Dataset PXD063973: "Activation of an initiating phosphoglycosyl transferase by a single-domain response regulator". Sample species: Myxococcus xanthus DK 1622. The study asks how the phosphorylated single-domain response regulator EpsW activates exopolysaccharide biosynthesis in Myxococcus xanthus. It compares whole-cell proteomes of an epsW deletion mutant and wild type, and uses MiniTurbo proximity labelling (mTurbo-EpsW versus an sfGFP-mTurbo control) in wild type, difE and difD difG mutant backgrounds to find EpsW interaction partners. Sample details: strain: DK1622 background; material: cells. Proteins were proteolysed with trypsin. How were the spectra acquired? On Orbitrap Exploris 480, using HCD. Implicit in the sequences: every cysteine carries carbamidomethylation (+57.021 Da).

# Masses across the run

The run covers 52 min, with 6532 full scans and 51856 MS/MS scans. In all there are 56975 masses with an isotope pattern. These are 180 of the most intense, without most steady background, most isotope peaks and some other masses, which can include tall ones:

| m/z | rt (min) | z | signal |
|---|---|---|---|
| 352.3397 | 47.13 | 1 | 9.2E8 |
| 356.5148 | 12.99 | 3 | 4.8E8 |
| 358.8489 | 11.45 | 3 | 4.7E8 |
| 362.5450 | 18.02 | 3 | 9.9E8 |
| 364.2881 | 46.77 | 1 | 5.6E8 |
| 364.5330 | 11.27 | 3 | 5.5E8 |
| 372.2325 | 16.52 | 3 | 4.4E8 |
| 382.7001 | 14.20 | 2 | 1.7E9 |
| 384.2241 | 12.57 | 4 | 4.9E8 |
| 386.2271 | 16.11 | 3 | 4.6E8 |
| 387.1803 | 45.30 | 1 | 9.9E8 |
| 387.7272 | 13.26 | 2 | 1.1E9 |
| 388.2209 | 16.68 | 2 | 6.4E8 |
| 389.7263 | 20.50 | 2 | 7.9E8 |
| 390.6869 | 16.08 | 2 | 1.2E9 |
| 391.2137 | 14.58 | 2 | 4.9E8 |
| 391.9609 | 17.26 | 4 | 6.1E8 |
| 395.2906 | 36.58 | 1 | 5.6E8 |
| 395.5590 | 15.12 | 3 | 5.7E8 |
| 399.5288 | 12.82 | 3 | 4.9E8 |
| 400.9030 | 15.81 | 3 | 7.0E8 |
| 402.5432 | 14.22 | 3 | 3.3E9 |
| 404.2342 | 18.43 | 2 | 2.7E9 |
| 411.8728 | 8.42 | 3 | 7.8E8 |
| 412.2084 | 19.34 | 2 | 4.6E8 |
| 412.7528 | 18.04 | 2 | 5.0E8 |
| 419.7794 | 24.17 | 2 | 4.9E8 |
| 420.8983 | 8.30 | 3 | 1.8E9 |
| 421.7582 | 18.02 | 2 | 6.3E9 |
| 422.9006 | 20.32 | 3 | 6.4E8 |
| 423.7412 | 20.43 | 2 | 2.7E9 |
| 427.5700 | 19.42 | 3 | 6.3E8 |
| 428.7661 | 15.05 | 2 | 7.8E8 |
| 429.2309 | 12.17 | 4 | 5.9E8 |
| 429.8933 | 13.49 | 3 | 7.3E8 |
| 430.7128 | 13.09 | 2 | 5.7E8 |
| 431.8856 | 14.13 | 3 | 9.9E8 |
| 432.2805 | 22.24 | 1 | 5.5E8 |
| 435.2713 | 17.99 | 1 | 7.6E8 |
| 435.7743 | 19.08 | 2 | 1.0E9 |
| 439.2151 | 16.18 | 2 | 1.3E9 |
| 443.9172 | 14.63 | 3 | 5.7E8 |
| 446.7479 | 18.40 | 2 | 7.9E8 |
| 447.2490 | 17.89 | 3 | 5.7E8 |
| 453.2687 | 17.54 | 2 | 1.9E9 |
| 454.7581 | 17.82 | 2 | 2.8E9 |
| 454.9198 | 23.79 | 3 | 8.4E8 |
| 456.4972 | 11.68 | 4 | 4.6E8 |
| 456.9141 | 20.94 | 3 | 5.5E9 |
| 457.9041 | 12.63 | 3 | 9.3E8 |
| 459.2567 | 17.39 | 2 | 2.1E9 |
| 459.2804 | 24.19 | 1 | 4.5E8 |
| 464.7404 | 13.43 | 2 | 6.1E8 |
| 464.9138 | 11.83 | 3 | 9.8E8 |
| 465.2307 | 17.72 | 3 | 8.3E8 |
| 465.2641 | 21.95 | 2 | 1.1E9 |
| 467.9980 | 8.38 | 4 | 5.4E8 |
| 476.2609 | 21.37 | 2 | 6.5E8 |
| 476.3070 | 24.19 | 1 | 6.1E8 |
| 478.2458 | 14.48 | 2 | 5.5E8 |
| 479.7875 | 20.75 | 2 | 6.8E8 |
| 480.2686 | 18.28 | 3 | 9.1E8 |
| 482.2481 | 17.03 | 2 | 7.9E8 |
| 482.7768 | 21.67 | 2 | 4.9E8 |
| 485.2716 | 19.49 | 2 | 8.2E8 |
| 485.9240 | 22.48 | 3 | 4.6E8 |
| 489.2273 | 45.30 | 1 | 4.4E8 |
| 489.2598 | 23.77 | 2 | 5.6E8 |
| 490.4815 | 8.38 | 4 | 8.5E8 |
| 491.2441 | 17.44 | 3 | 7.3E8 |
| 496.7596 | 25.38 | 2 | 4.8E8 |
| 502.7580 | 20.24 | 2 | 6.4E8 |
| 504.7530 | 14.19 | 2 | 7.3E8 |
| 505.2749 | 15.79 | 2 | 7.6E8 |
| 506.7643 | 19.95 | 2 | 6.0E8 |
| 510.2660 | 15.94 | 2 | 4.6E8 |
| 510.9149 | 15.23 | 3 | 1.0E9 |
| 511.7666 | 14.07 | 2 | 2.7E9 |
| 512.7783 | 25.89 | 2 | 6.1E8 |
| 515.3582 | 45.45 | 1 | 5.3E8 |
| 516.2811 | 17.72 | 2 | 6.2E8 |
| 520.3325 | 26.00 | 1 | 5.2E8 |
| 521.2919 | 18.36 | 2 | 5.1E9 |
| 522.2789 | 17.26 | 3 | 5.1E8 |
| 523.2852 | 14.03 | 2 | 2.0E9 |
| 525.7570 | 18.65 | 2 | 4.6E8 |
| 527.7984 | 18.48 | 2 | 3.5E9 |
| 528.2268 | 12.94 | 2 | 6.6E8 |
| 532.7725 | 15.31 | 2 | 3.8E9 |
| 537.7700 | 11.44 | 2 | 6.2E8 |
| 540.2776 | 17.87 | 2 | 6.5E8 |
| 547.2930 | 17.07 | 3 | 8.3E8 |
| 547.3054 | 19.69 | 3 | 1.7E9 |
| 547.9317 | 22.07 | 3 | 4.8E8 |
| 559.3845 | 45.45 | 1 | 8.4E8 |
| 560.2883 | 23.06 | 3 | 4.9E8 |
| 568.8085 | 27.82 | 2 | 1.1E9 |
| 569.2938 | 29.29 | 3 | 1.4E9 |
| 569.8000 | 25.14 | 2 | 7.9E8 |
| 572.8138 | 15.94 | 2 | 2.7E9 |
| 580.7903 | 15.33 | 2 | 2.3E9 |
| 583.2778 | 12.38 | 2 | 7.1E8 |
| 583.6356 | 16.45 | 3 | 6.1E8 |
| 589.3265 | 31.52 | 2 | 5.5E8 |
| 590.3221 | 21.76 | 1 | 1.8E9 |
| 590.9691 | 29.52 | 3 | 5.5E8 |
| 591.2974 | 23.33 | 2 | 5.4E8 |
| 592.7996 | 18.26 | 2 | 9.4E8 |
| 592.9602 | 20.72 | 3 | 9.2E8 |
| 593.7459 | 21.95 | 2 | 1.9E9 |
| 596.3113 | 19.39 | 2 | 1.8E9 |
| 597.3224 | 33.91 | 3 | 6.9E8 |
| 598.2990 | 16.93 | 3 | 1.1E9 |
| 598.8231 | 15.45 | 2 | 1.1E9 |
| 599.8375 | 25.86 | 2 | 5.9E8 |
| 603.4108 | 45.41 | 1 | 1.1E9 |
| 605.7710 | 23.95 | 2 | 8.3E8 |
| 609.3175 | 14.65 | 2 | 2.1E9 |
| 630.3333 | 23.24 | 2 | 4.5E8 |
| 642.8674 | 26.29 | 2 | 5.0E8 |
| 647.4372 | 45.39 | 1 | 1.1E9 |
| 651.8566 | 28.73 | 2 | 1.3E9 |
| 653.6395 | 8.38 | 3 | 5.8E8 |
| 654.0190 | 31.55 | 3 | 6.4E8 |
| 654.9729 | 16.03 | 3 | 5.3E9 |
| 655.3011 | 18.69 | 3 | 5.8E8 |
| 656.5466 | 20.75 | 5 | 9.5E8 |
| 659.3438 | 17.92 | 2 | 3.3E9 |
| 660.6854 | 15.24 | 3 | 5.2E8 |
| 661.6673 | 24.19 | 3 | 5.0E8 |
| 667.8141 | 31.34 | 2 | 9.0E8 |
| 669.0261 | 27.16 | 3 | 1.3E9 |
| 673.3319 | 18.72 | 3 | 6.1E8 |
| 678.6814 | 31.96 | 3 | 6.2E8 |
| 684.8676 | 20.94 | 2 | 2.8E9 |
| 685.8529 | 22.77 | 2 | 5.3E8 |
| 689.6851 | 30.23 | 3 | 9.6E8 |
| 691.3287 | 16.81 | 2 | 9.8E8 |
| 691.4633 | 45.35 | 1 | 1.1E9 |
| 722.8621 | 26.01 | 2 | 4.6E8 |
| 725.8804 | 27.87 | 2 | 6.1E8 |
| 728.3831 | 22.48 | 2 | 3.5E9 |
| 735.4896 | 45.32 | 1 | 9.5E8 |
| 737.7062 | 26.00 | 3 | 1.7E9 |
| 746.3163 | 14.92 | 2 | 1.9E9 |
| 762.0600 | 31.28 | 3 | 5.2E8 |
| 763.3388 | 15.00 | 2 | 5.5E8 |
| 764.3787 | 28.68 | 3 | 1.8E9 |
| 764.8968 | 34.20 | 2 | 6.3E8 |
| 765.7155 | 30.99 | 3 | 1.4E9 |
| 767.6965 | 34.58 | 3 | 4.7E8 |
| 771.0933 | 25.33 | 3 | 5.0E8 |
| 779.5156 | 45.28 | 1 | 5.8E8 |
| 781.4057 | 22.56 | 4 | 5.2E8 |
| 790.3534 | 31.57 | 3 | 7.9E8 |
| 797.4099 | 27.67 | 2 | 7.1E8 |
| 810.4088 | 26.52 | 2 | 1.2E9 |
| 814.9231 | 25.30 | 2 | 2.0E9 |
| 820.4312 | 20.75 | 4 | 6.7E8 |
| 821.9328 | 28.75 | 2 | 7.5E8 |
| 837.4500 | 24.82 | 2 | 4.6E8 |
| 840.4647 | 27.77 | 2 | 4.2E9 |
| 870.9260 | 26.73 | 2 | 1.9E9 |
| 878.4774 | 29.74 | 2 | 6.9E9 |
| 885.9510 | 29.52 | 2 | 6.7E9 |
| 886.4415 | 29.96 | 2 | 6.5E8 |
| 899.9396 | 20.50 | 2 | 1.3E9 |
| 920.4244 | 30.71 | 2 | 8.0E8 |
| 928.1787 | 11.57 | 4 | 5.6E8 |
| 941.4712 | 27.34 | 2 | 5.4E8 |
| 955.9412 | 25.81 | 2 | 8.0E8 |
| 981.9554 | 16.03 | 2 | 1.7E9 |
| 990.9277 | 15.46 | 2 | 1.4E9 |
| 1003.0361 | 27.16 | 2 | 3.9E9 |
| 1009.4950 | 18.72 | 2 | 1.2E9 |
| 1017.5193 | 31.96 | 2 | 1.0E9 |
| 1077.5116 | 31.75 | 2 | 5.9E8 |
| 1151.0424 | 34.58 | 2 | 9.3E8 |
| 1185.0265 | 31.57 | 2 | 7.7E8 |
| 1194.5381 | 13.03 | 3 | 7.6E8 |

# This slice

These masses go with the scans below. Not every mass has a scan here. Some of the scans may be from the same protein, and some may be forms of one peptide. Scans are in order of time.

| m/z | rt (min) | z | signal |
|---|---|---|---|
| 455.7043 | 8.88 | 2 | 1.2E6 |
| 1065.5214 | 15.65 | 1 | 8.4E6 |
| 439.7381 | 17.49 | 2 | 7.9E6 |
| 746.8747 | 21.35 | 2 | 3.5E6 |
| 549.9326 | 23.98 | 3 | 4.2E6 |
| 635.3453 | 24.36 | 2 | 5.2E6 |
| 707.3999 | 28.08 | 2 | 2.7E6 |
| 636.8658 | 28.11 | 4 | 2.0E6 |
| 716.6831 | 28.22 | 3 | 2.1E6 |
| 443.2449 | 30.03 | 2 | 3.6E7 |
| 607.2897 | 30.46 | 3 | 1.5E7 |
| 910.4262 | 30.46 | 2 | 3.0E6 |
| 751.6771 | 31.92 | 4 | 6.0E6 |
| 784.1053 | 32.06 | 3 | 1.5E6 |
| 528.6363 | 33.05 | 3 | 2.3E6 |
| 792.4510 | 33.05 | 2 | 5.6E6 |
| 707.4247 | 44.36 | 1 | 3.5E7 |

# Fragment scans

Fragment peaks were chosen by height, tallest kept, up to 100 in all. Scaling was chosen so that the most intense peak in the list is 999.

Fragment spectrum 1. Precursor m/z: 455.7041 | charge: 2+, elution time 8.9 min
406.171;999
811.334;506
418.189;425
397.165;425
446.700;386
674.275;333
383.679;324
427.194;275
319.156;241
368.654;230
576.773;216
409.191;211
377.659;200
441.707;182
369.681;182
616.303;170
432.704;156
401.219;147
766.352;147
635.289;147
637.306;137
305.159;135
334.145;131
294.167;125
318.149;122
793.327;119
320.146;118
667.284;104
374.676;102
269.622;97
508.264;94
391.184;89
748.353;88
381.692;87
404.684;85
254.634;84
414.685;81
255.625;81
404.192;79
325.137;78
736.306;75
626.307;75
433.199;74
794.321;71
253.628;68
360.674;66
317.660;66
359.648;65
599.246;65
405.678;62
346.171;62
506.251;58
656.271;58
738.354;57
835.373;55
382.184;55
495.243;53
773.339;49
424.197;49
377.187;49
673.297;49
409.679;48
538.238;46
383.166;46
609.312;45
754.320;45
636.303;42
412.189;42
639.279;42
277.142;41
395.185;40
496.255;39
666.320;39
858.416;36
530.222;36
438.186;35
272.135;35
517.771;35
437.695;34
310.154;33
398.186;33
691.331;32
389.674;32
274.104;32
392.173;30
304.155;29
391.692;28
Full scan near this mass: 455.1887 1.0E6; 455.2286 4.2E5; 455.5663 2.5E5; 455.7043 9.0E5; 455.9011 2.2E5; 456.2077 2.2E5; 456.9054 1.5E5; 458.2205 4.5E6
Possible peptides: none found

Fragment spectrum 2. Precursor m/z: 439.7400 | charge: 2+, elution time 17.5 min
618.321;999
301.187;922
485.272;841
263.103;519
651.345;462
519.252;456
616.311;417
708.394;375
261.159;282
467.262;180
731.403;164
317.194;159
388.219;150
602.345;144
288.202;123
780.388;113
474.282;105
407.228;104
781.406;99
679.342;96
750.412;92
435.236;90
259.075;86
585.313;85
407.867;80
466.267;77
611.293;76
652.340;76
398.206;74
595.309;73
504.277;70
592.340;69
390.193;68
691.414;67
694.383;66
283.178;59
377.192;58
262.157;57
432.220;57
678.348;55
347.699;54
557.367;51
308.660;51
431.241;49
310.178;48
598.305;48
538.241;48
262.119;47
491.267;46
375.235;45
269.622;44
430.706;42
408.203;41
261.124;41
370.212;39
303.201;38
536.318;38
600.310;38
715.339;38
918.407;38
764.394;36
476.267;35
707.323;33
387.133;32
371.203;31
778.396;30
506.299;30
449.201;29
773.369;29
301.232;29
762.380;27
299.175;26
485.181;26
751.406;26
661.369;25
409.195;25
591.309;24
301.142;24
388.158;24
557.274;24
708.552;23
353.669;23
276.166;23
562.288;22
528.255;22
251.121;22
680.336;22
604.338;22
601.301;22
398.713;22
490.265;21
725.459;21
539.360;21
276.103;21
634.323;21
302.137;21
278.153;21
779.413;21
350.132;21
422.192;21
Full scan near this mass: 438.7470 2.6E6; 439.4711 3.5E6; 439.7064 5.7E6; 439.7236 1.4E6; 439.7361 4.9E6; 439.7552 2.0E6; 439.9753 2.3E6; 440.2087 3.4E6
Possible peptides:
#1 FLVSDAAR (prob. 98%)
Source protein: 2,3-dihydro-2,3-dihydroxybenzoate dehydrogenase (MXAN_3647, Q1D689)
Peak annotations:
y5-H2O++ 251.121
b2 261.159
internal VSD 302.137
y3 317.194
y4 432.220
y5 519.252
b5 562.288
y6-H2O 600.310
y6-NH3 601.301
y6 618.321
y7 731.403

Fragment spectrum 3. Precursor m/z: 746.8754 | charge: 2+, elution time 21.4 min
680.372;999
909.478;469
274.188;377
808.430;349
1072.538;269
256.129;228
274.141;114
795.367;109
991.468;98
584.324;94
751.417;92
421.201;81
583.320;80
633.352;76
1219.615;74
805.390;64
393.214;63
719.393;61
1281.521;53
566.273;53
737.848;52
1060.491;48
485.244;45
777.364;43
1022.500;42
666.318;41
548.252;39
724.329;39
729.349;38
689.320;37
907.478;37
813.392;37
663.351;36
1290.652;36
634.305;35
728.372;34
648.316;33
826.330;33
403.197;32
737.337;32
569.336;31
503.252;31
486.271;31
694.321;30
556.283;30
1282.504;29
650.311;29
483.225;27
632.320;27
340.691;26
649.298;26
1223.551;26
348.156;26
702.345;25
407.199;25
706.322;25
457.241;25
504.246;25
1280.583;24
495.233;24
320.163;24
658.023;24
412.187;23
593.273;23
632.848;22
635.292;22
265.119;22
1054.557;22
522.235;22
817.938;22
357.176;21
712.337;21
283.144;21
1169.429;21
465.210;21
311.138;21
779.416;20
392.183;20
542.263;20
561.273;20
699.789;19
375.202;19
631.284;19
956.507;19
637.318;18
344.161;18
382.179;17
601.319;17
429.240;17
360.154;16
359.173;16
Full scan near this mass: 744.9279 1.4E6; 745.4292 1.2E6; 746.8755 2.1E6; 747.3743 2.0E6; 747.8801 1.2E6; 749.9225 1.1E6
Possible peptides:
#1 TTAFYTGAPPPDVR (prob. 99%)
Source protein: Aha1 domain protein (MXAN_5618, Q1D0R6)
Peak annotations:
b3-H2O 256.129
internal YT 265.119
b3 274.141
y2 274.188
internal FY-CO 283.144
internal FY 311.138
internal TAF 320.163
internal AFY 382.179
b4-H2O 403.197
internal FYT 412.187
internal TAFY 483.225
y4 486.271
y5 583.320
y12-NH3++ 637.318
y6-NH3 663.351
y6 680.372
b7-H2O 724.329
y7 751.417
b8-H2O 795.367
y8 808.430
b8 813.392
y9 909.478
y10 1072.538
y11 1219.615
y12 1290.652

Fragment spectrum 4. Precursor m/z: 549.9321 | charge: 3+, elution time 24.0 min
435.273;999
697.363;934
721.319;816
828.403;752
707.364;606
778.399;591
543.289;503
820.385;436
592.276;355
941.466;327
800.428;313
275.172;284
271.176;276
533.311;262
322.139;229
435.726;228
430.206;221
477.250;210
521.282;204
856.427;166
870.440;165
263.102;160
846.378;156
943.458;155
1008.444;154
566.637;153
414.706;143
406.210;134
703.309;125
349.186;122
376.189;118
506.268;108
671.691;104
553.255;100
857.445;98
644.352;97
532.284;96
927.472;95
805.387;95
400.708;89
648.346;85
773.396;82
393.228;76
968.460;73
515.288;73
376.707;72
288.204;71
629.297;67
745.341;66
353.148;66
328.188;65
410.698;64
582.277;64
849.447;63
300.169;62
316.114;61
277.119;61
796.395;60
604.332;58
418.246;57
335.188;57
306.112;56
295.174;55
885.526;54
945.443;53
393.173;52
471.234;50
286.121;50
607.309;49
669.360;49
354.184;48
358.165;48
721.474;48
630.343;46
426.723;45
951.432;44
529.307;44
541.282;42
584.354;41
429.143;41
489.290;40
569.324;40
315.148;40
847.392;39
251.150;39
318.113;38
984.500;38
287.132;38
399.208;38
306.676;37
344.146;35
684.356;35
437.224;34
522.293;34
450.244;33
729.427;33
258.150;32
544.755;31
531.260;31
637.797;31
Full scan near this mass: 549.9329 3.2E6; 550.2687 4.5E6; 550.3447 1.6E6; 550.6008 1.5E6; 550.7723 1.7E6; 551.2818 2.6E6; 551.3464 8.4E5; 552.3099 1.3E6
Possible peptides:
#1 GRSELPGMVEDAMAGK (prob. 99%)
Source protein: S-(hydroxymethyl)glutathione dehydrogenase (MXAN_7094, Q1CWL6)
Peak annotations:
y3 275.172
internal PGM 286.121
internal EDA 316.114
internal DAM 318.113
internal VED 344.146
b7++ 349.186
internal LPGM 399.208
y4 406.210
y8++ 410.698
b8++ 414.706
b4 430.206
y5 477.250
b5 543.289
y11++ 553.255
y6 592.276
b7 697.363
y7-H2O 703.309
y7 721.319
y8 820.385
b8 828.403
b9 927.472
y9 951.432
y10 1008.444

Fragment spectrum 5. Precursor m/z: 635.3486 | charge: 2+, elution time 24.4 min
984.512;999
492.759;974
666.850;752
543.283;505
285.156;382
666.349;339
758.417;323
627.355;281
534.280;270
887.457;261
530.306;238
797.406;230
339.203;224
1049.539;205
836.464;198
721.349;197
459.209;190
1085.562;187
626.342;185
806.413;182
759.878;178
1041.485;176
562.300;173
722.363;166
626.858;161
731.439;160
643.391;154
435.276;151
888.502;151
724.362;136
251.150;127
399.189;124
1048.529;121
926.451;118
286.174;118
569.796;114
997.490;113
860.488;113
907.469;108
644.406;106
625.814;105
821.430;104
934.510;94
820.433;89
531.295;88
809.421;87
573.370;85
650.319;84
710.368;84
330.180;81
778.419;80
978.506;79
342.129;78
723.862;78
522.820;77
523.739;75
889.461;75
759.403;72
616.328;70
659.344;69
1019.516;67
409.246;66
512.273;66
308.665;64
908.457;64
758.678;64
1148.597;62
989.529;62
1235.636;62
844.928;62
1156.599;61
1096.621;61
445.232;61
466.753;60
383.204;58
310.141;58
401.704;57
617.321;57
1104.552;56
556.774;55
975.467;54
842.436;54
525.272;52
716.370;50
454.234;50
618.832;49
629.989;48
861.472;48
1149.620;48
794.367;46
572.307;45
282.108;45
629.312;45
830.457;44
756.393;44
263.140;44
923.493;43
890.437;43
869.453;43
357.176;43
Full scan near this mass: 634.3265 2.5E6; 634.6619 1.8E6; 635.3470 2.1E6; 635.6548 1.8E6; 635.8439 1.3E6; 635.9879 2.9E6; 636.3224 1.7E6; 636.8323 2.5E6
Possible peptides:
#1 IATPEDIANAVR (prob. 90%)
Source protein: 2,3-dihydro-2,3-dihydroxybenzoate dehydrogenase (MXAN_3647, Q1D689)
Peak annotations:
internal NAV 285.156
b3 286.174
internal PED 342.129
internal ATPE 399.189
y9++ 492.759
b5 512.273
y5 530.306
y10-H2O++ 534.280
y10++ 543.283
y11-H2O++ 569.796
precursor-H2O++ 626.342
y6 643.391
y7 758.417
y8-H2O 869.453
y8 887.457
y9 984.512
y10 1085.562
y11 1156.599
Probable co-eluting peptide: YRLEPFTAESTEAYVK [z=3] - y3 409.246, b4 562.300, y6 710.368, y7 797.406, b7 907.469, y8 926.451, b8 978.506, y9 997.490

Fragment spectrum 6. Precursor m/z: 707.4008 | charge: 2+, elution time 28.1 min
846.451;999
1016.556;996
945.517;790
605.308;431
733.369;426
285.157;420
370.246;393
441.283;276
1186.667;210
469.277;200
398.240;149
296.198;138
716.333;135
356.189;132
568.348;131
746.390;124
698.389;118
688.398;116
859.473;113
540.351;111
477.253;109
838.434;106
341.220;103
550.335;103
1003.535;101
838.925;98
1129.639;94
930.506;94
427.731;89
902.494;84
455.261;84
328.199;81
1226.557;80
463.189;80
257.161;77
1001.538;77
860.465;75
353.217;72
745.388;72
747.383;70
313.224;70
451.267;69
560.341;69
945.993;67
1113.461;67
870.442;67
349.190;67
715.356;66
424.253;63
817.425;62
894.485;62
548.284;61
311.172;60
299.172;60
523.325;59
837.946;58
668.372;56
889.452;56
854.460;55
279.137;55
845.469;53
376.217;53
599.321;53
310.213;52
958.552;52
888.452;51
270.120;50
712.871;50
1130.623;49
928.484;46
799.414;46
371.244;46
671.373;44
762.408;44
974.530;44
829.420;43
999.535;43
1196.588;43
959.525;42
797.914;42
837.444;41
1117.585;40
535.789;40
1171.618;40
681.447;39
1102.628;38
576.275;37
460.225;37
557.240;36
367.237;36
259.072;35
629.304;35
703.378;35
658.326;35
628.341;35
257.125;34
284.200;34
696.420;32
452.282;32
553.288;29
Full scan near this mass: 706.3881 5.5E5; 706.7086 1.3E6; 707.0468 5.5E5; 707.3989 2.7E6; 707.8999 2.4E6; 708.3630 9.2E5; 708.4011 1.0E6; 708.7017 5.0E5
Possible peptides:
#1 GGIGLAVIQGAQMAK (prob. 99%)
Source protein: S-(hydroxymethyl)glutathione dehydrogenase (MXAN_7094, Q1CWL6)
Peak annotations:
internal QGA 257.125
a4 257.161
internal IGL 284.200
b4 285.157
internal IQG 299.172
internal VIQ 341.220
y3 349.190
a5 370.246
b5 398.240
a6 441.283
b6-H2O 451.267
y4-NH3 460.225
b6 469.277
y4 477.253
a7 540.351
y5 548.284
b7-H2O 550.335
b7 568.348
y6 605.308
precursor-H2O++ 698.389
y7-NH3 716.333
y7 733.369
y8-NH3 829.420
y8 846.451
y9-NH3 928.484
y9 945.517
y10-NH3 999.535
y10 1016.556
y11 1129.639
y12 1186.667

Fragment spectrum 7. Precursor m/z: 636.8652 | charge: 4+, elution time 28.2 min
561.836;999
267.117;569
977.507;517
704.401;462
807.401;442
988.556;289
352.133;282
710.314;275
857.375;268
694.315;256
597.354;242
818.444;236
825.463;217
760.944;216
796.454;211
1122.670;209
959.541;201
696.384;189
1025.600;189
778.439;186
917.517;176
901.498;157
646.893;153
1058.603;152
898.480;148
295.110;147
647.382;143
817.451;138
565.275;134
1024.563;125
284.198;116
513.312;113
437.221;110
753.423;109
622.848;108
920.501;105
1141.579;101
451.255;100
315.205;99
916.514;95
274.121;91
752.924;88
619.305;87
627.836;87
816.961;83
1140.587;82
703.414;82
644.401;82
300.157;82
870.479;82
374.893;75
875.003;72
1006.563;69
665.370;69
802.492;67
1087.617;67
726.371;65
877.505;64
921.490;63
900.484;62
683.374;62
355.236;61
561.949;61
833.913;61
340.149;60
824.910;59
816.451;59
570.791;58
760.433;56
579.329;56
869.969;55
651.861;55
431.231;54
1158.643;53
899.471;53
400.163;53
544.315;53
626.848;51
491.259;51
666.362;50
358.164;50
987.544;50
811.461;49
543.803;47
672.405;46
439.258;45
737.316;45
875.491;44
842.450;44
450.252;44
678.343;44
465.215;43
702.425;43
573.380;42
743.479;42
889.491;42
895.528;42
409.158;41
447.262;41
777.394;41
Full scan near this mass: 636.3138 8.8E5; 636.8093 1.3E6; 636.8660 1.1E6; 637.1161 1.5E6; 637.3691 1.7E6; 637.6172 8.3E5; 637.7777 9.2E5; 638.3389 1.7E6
Possible peptides:
#1 EAGKPLSIVELDVAPPQKGEVLVR (prob. 90%)
Source protein: S-(hydroxymethyl)glutathione dehydrogenase (MXAN_7094, Q1CWL6)
Peak annotations:
internal ELD-H2O 340.149
internal ELD 358.164
y10+++ 374.893
b9-H2O++ 439.258
y9++ 513.312
y10++ 561.836
y11++ 597.354
b12++ 626.848
y12++ 646.893
b7-H2O 665.370
y6 672.405
b7 683.374
y13++ 704.401
b15++ 760.433
y14++ 760.944
b8-H2O 778.439
b8 796.454
y15-H2O++ 816.451
y15-NH3++ 816.961
y15++ 825.463
y16++ 875.003
b9-H2O 877.505
b9 895.528
b10-H2O 1006.563
b10 1024.563
y9 1025.600
y10 1122.670

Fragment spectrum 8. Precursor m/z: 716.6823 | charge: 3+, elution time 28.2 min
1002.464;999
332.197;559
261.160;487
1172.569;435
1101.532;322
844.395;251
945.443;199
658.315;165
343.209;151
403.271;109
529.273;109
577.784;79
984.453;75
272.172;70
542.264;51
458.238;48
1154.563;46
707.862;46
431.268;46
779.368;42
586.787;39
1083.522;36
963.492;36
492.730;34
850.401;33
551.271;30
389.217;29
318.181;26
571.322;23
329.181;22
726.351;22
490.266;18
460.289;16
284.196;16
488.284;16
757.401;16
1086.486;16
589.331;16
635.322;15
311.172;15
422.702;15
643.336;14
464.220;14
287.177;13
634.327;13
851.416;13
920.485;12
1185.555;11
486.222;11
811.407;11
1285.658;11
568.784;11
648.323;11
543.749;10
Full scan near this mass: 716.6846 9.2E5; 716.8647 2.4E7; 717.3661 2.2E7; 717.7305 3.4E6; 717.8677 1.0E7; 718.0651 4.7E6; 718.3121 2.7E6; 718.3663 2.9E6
Possible peptides:
#1 ALWADDSGAQAVIAGSPEAYR (prob. 90%)
Source protein: 2,3-dihydro-2,3-dihydroxybenzoate dehydrogenase (MXAN_3647, Q1D689)
Peak annotations:
a3 343.209
y5 635.322
y7 779.368
y8 850.401
y9 963.492
b11 1086.486
b12 1185.555
Probable co-eluting peptide: FLAVGTWEADAPR [z=2] - b2 261.160, y2 272.172, b3 332.197, b4 431.268, y4 458.238, b5 488.284, y5 529.273, b6 589.331, y6 658.315, y7 844.395, y8 945.443, y9 1002.464, y10 1101.532, y11 1172.569, y12 1285.658

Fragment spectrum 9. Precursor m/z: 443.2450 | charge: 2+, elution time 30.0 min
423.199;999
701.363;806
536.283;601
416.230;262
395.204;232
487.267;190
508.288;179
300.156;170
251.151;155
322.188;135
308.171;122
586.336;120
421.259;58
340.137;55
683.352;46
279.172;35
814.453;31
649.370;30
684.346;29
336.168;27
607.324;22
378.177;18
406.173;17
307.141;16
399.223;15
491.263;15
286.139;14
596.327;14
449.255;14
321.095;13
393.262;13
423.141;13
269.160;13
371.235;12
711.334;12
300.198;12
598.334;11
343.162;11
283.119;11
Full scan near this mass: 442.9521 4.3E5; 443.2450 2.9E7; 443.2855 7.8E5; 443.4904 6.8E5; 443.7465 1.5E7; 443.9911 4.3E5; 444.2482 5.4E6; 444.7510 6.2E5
Possible peptides: unknown

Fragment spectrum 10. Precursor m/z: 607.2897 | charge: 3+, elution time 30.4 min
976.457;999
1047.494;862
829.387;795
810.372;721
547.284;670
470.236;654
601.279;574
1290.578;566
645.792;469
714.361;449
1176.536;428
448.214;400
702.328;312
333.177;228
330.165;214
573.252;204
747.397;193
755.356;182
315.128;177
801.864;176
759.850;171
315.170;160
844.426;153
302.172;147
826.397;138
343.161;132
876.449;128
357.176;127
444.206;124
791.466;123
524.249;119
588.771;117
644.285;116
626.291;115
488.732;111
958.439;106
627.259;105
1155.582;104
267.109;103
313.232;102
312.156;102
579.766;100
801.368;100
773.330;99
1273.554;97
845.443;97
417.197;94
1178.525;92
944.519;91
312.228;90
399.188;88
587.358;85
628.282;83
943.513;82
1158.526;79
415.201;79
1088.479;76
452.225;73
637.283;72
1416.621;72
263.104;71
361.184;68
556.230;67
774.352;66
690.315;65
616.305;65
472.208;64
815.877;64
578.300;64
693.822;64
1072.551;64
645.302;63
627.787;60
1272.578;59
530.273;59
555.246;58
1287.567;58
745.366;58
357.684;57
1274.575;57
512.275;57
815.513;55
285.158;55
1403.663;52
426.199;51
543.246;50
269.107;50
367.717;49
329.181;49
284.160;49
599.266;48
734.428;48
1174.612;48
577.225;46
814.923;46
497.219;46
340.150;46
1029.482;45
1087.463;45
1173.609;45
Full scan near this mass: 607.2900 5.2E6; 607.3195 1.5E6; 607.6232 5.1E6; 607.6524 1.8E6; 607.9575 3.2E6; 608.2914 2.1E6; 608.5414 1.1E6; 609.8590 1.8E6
Possible peptides:
#1 SLTDINEAFDLMHEGK (prob. 99%)
Source protein: S-(hydroxymethyl)glutathione dehydrogenase (MXAN_7094, Q1CWL6)
Peak annotations:
internal FD 263.104
internal HE 267.109
internal MH 269.107
b3-H2O 284.160
b3 302.172
internal LTD-H2O 312.156
internal NEA 315.128
y3-H2O 315.170
internal LTD 330.165
y3 333.177
internal DIN 343.161
internal INE 357.176
y6++ 357.684
b4-H2O 399.188
y7++ 415.201
b4 417.197
internal TDIN 444.206
y4-H2O 452.225
y4 470.236
y8++ 488.732
internal DLMH 497.219
b5-H2O 512.275
y9++ 524.249
y10-H2O++ 579.766
y10++ 588.771
y5 601.279
y11-NH3++ 637.283
y11++ 645.792
y12-NH3++ 693.822
y12++ 702.328
y6 714.361
b7-H2O 755.356
y13++ 759.850
y14-H2O++ 801.368
y14-NH3++ 801.864
y14++ 810.372
b8-H2O 826.397
y7 829.387
y8-H2O 958.439
y8 976.457
y9-H2O 1029.482
y9 1047.494
y10-H2O 1158.526
y10 1176.536
y11-H2O 1272.578
y11-NH3 1273.554
y11 1290.578
y12 1403.663
Probable co-eluting peptide: ATSDLKEVVETVVSEGR [z=3] - y3 361.184, y4 448.214, y5 547.284, y7 747.397, y8 876.449, b9 943.513, b10 1072.551

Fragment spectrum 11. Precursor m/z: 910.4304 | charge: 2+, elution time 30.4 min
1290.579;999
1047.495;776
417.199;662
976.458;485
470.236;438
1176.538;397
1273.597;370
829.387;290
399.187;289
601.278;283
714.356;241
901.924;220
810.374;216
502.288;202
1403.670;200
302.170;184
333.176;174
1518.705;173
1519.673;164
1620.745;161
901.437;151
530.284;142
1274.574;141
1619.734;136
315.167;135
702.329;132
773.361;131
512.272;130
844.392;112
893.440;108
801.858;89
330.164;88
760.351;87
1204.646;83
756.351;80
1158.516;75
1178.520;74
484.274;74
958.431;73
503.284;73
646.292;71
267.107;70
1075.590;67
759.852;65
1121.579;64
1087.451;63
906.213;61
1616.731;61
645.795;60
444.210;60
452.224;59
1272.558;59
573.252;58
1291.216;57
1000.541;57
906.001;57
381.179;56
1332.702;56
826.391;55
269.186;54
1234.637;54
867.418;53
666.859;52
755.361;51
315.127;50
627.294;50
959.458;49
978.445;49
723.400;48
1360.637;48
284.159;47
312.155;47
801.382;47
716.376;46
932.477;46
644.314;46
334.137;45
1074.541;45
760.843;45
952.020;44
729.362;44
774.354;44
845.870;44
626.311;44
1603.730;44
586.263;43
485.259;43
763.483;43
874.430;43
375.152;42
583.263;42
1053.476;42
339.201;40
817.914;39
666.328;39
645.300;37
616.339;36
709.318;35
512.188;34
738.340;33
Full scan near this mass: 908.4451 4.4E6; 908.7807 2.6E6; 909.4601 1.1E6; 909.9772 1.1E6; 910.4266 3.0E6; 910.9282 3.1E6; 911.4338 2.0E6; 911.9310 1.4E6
Same neutral mass as scan 10, in a different charge state and at about the same time. Recurring here: that scan's y9, y10, y11, y11++, y12, y12++, y13++ and y14++.
Possible peptides:
#1 SLTDINEAFDLMHEGK (prob. 99%)
Source protein: S-(hydroxymethyl)glutathione dehydrogenase (MXAN_7094, Q1CWL6)
Peak annotations:
internal HE 267.107
b3-H2O 284.159
b3 302.170
internal LTD-H2O 312.155
y3-H2O 315.167
internal LTD 330.164
y3 333.176
internal AFD 334.137
b4-H2O 399.187
b4 417.199
internal TDIN 444.210
y4-H2O 452.224
y4 470.236
a5 502.288
b5-H2O 512.272
b5 530.284
y5-H2O 583.263
y5 601.278
b6-H2O 626.311
b6-NH3 627.294
y11++ 645.795
y11++ isotope 646.292
y12++ 702.329
y6 714.356
b7-H2O 755.361
b7-NH3 756.351
y13++ 759.852
y13++ isotope 760.351
b7 773.361
y14-NH3++ 801.858
y14++ 810.374
b8-H2O 826.391
y7 829.387
precursor-H2O++ 901.437
precursor-NH3++ 901.924
y8 976.458
y9 1047.495
y10-H2O 1158.516
y10 1176.538
y11-H2O 1272.558
y11 1290.579
y12 1403.670
y13 1518.705
b14 1616.731
y14 1619.734
y14 isotope 1620.745

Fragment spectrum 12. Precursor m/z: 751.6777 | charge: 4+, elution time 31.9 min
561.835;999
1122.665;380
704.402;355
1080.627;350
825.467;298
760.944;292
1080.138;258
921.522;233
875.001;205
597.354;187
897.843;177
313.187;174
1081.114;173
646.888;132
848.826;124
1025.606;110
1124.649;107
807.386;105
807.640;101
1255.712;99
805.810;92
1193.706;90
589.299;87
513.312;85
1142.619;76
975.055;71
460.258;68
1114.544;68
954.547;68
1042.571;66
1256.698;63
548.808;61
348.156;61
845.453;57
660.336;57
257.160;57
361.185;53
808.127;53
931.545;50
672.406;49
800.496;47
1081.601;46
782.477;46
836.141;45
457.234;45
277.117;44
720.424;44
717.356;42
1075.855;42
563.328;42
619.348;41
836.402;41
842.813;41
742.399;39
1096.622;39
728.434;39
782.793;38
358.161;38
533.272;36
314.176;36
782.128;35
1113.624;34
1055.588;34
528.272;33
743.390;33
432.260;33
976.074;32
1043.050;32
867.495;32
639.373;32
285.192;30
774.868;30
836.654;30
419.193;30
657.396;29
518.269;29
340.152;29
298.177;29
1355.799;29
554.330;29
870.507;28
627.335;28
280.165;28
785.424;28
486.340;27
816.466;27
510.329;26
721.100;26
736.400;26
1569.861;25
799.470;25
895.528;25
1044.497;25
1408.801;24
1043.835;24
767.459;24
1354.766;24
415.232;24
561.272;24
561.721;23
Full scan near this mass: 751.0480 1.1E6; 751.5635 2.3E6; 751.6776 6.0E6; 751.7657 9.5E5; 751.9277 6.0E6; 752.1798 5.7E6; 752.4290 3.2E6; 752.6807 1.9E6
Compared with scan 7, the neutral mass is about 459.25 Da heavier. Shared peaks include scan 7's y10, y10++, y11++, y12++, y13++, y14++, y15++ and y16++. Shifted by that mass: that scan's b7 to 1142.619 (b12 here), b8 to 1255.712 (b13 here), b9 to 1354.766 (b14 here).
Possible peptides:
#1 AAVAFEAGKPLSIVELDVAPPQKGEVLVR (prob. 99%)
Source protein: S-(hydroxymethyl)glutathione dehydrogenase (MXAN_7094, Q1CWL6)
Peak annotations:
y2-NH3 257.160
internal FE 277.117
internal PLS-H2O 280.165
a4 285.192
internal PLS 298.177
b4 313.187
internal ELD-H2O 340.152
internal AFE 348.156
internal ELD 358.161
internal AFEA 419.193
a5 432.260
b5 460.258
y4 486.340
internal PLSIV 510.329
y9++ 513.312
y10++ 561.835
b6 589.299
y11++ 597.354
b13-H2O++ 619.348
internal PLSIVE 639.373
y12++ 646.888
b7 660.336
y6 672.406
y13++ 704.402
b8 717.356
y20+++ 720.424
y14++ 760.944
y22+++ 782.128
y7-H2O 782.477
y7 800.496
y23+++ 805.810
y15-H2O++ 816.466
y15++ 825.467
b9 845.453
y24+++ 848.826
y16++ 875.001
y25+++ 897.843
y26+++ 921.522
y17++ 931.545
y27+++ 954.547
y18++ 975.055
y9 1025.606
b11 1055.588
y20++ 1080.138
y10 1122.665
b12 1142.619
y11 1193.706
b13 1255.712
b14 1354.766

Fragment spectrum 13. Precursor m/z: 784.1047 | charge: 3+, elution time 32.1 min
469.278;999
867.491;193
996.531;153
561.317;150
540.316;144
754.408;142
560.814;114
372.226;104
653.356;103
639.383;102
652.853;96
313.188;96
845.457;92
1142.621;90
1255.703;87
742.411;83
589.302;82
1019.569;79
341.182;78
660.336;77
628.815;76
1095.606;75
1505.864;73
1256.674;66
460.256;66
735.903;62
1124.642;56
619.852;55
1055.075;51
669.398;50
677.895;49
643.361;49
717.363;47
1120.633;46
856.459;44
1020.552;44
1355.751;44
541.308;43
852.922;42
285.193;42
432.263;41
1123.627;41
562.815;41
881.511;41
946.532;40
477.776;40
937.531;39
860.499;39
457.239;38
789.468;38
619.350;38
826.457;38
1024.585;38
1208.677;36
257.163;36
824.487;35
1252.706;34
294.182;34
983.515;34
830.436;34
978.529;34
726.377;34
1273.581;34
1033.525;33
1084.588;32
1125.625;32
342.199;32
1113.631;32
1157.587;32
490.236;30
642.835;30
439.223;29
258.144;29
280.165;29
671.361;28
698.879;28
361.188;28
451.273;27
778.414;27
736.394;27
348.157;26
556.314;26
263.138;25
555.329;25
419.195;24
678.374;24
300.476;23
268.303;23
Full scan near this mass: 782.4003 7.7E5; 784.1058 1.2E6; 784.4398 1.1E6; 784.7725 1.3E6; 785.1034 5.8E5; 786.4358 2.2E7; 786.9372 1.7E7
Relative to scan 12, this peptide measures about 653.39 Da lighter. Recurring here: that scan's b4, b5, b6, b7, b8, b9, b12 and b13. Moved by the same mass: scan 12's y9 to 372.226 (y3 here), y10 to 469.278 (y4 here), y11 to 540.316 (y5 here).
Possible peptides:
#1 AAVAFEAGKPLSIVELDVAPPQK (prob. 99%)
Source protein: S-(hydroxymethyl)glutathione dehydrogenase (MXAN_7094, Q1CWL6)
Peak annotations:
y2-H2O 257.163
y2-NH3 258.144
a4 285.193
b4 313.188
internal AFE 348.157
y3 372.226
internal AFEA 419.195
a5 432.263
b5 460.256
y4 469.278
y5 540.316
b12-H2O++ 562.815
b6 589.302
b13-H2O++ 619.350
b13-NH3++ 619.852
y6 639.383
b7 660.336
b14++ 677.895
b8 717.363
y7-H2O 736.394
b15++ 742.411
y7 754.408
b9 845.457
b17++ 856.459
y8 867.491
y17++ 881.511
y18-NH3++ 937.531
y9-H2O 978.529
y9 996.531
y19++ 1019.569
y20++ 1055.075
y10 1095.606
b12 1142.621
y11 1208.677
b13 1255.703
y14 1505.864

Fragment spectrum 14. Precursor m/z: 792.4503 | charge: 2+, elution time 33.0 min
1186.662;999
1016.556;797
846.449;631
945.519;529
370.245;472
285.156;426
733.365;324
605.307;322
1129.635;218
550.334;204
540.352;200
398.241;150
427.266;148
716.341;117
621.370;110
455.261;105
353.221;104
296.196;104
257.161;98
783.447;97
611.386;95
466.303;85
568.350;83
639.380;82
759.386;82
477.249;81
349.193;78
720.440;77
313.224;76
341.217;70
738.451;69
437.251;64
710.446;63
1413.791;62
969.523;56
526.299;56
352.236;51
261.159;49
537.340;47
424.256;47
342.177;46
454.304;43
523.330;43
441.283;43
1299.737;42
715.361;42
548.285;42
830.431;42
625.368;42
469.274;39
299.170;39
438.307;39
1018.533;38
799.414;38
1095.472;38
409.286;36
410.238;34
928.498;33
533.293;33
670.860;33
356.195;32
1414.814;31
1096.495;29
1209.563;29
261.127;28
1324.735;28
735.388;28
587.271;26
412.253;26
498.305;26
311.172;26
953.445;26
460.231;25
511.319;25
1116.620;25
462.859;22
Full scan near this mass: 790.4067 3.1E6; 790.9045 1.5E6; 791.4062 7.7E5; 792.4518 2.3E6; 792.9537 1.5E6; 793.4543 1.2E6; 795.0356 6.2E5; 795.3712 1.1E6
Against scan 6, this peptide measures about 170.10 Da heavier. Recurring here: scan 6's y5, y6, y7, y8, y9, y10, y11 and y12. Shifted by that mass: that scan's b4 to 455.261 (b6 here), b5 to 568.350 (b7 here), b6 to 639.380 (b8 here), b7 to 738.451 (b9 here).
Possible peptides:
#1 GLGGIGLAVIQGAQMAK (prob. 99%)
Source protein: S-(hydroxymethyl)glutathione dehydrogenase (MXAN_7094, Q1CWL6)
Peak annotations:
a4 257.161
b4 285.156
internal IQG 299.170
internal VIQ 341.217
y3 349.193
a5 370.245
b5 398.241
internal AVIQ 412.253
a6 427.266
b6-H2O 437.251
b6 455.261
y4 477.249
a7 540.352
y5 548.285
b7-H2O 550.334
b7 568.350
y6 605.307
a8 611.386
b8-H2O 621.370
b8 639.380
y7-NH3 716.341
b9-H2O 720.440
y7 733.365
b9 738.451
precursor-H2O++ 783.447
y8 846.449
y9-NH3 928.498
y9 945.519
y10 1016.556
y11 1129.635
y12 1186.662
y13 1299.737
y15 1413.791

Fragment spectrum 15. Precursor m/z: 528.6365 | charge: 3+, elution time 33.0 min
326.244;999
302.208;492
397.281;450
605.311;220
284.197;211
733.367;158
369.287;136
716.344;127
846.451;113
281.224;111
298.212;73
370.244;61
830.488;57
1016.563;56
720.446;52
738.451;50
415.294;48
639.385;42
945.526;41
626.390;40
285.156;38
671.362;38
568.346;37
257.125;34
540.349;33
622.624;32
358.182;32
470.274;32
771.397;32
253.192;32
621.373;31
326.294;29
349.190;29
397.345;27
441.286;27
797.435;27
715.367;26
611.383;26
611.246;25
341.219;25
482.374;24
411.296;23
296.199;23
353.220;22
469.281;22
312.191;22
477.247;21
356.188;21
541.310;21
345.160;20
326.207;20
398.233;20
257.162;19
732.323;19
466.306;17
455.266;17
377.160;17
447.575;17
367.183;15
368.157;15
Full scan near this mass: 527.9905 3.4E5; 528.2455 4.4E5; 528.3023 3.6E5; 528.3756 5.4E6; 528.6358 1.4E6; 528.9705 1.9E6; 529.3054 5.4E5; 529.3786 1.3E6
The same neutral mass as scan 14, in a different charge state and at about the same time. Shared peaks include scan 14's b9, y3, y4, y6, y7, y8, y9 and y10.
Possible peptides:
#1 GLGGIGLAVIQGAQMAK (prob. 99%)
Source protein: S-(hydroxymethyl)glutathione dehydrogenase (MXAN_7094, Q1CWL6)
Peak annotations:
internal QGA 257.125
a4 257.162
internal IGL 284.197
b4 285.156
internal VIQ 341.219
y3 349.190
y7++ 367.183
a5 370.244
internal LAVI 397.281
b5 398.233
b6 455.266
y4 477.247
a7 540.349
b7 568.346
y6 605.311
b8-H2O 621.373
b8 639.385
y7-NH3 716.344
b9-H2O 720.446
y7 733.367
b9 738.451
y8 846.451
y9 945.526
y10 1016.563

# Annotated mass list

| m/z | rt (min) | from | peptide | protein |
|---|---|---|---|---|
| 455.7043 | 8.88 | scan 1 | no label | - |
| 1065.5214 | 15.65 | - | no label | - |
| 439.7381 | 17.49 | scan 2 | FLVSDAAR | 2,3-dihydro-2,3-dihydroxybenzoate dehydrogenase (Q1D689) |
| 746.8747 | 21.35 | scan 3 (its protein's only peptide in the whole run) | TTAFYTGAPPPDVR | Aha1 domain protein (Q1D0R6) (rests on one peptide) |
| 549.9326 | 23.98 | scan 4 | GRSELPGMVEDAMAGK | S-(hydroxymethyl)glutathione dehydrogenase (Q1CWL6) |
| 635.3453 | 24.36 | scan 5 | IATPEDIANAVR | 2,3-dihydro-2,3-dihydroxybenzoate dehydrogenase (Q1D689) |
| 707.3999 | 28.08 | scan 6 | GGIGLAVIQGAQMAK | S-(hydroxymethyl)glutathione dehydrogenase (Q1CWL6) |
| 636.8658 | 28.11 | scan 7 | EAGKPLSIVELDVAPPQKGEVLVR | S-(hydroxymethyl)glutathione dehydrogenase (Q1CWL6) |
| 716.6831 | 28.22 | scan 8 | ALWADDSGAQAVIAGSPEAYR | 2,3-dihydro-2,3-dihydroxybenzoate dehydrogenase (Q1D689) |
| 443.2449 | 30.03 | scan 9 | no label | - |
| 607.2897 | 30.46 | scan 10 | SLTDINEAFDLMHEGK | S-(hydroxymethyl)glutathione dehydrogenase (Q1CWL6) |
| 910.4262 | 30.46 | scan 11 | SLTDINEAFDLMHEGK | S-(hydroxymethyl)glutathione dehydrogenase (Q1CWL6) |
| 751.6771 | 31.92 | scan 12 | AAVAFEAGKPLSIVELDVAPPQKGEVLVR | S-(hydroxymethyl)glutathione dehydrogenase (Q1CWL6) |
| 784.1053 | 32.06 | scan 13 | AAVAFEAGKPLSIVELDVAPPQK | S-(hydroxymethyl)glutathione dehydrogenase (Q1CWL6) |
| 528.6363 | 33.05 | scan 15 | GLGGIGLAVIQGAQMAK | S-(hydroxymethyl)glutathione dehydrogenase (Q1CWL6) |
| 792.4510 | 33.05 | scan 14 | GLGGIGLAVIQGAQMAK | S-(hydroxymethyl)glutathione dehydrogenase (Q1CWL6) |
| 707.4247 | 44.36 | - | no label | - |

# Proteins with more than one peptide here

- Scans 2, 5 and 8: 3 peptides of 2,3-dihydro-2,3-dihydroxybenzoate dehydrogenase (MXAN_3647, Q1D689). These scans cover residues 193-213 and 221-240 of its 257 residues.
- Scans 4, 6, 7, 10, 11, 12, 13, 14 and 15: 7 peptides of S-(hydroxymethyl)glutathione dehydrogenase (MXAN_7094, Q1CWL6). These scans cover residues 5-33, 194-210, 319-334 and 346-361 of its 369 residues.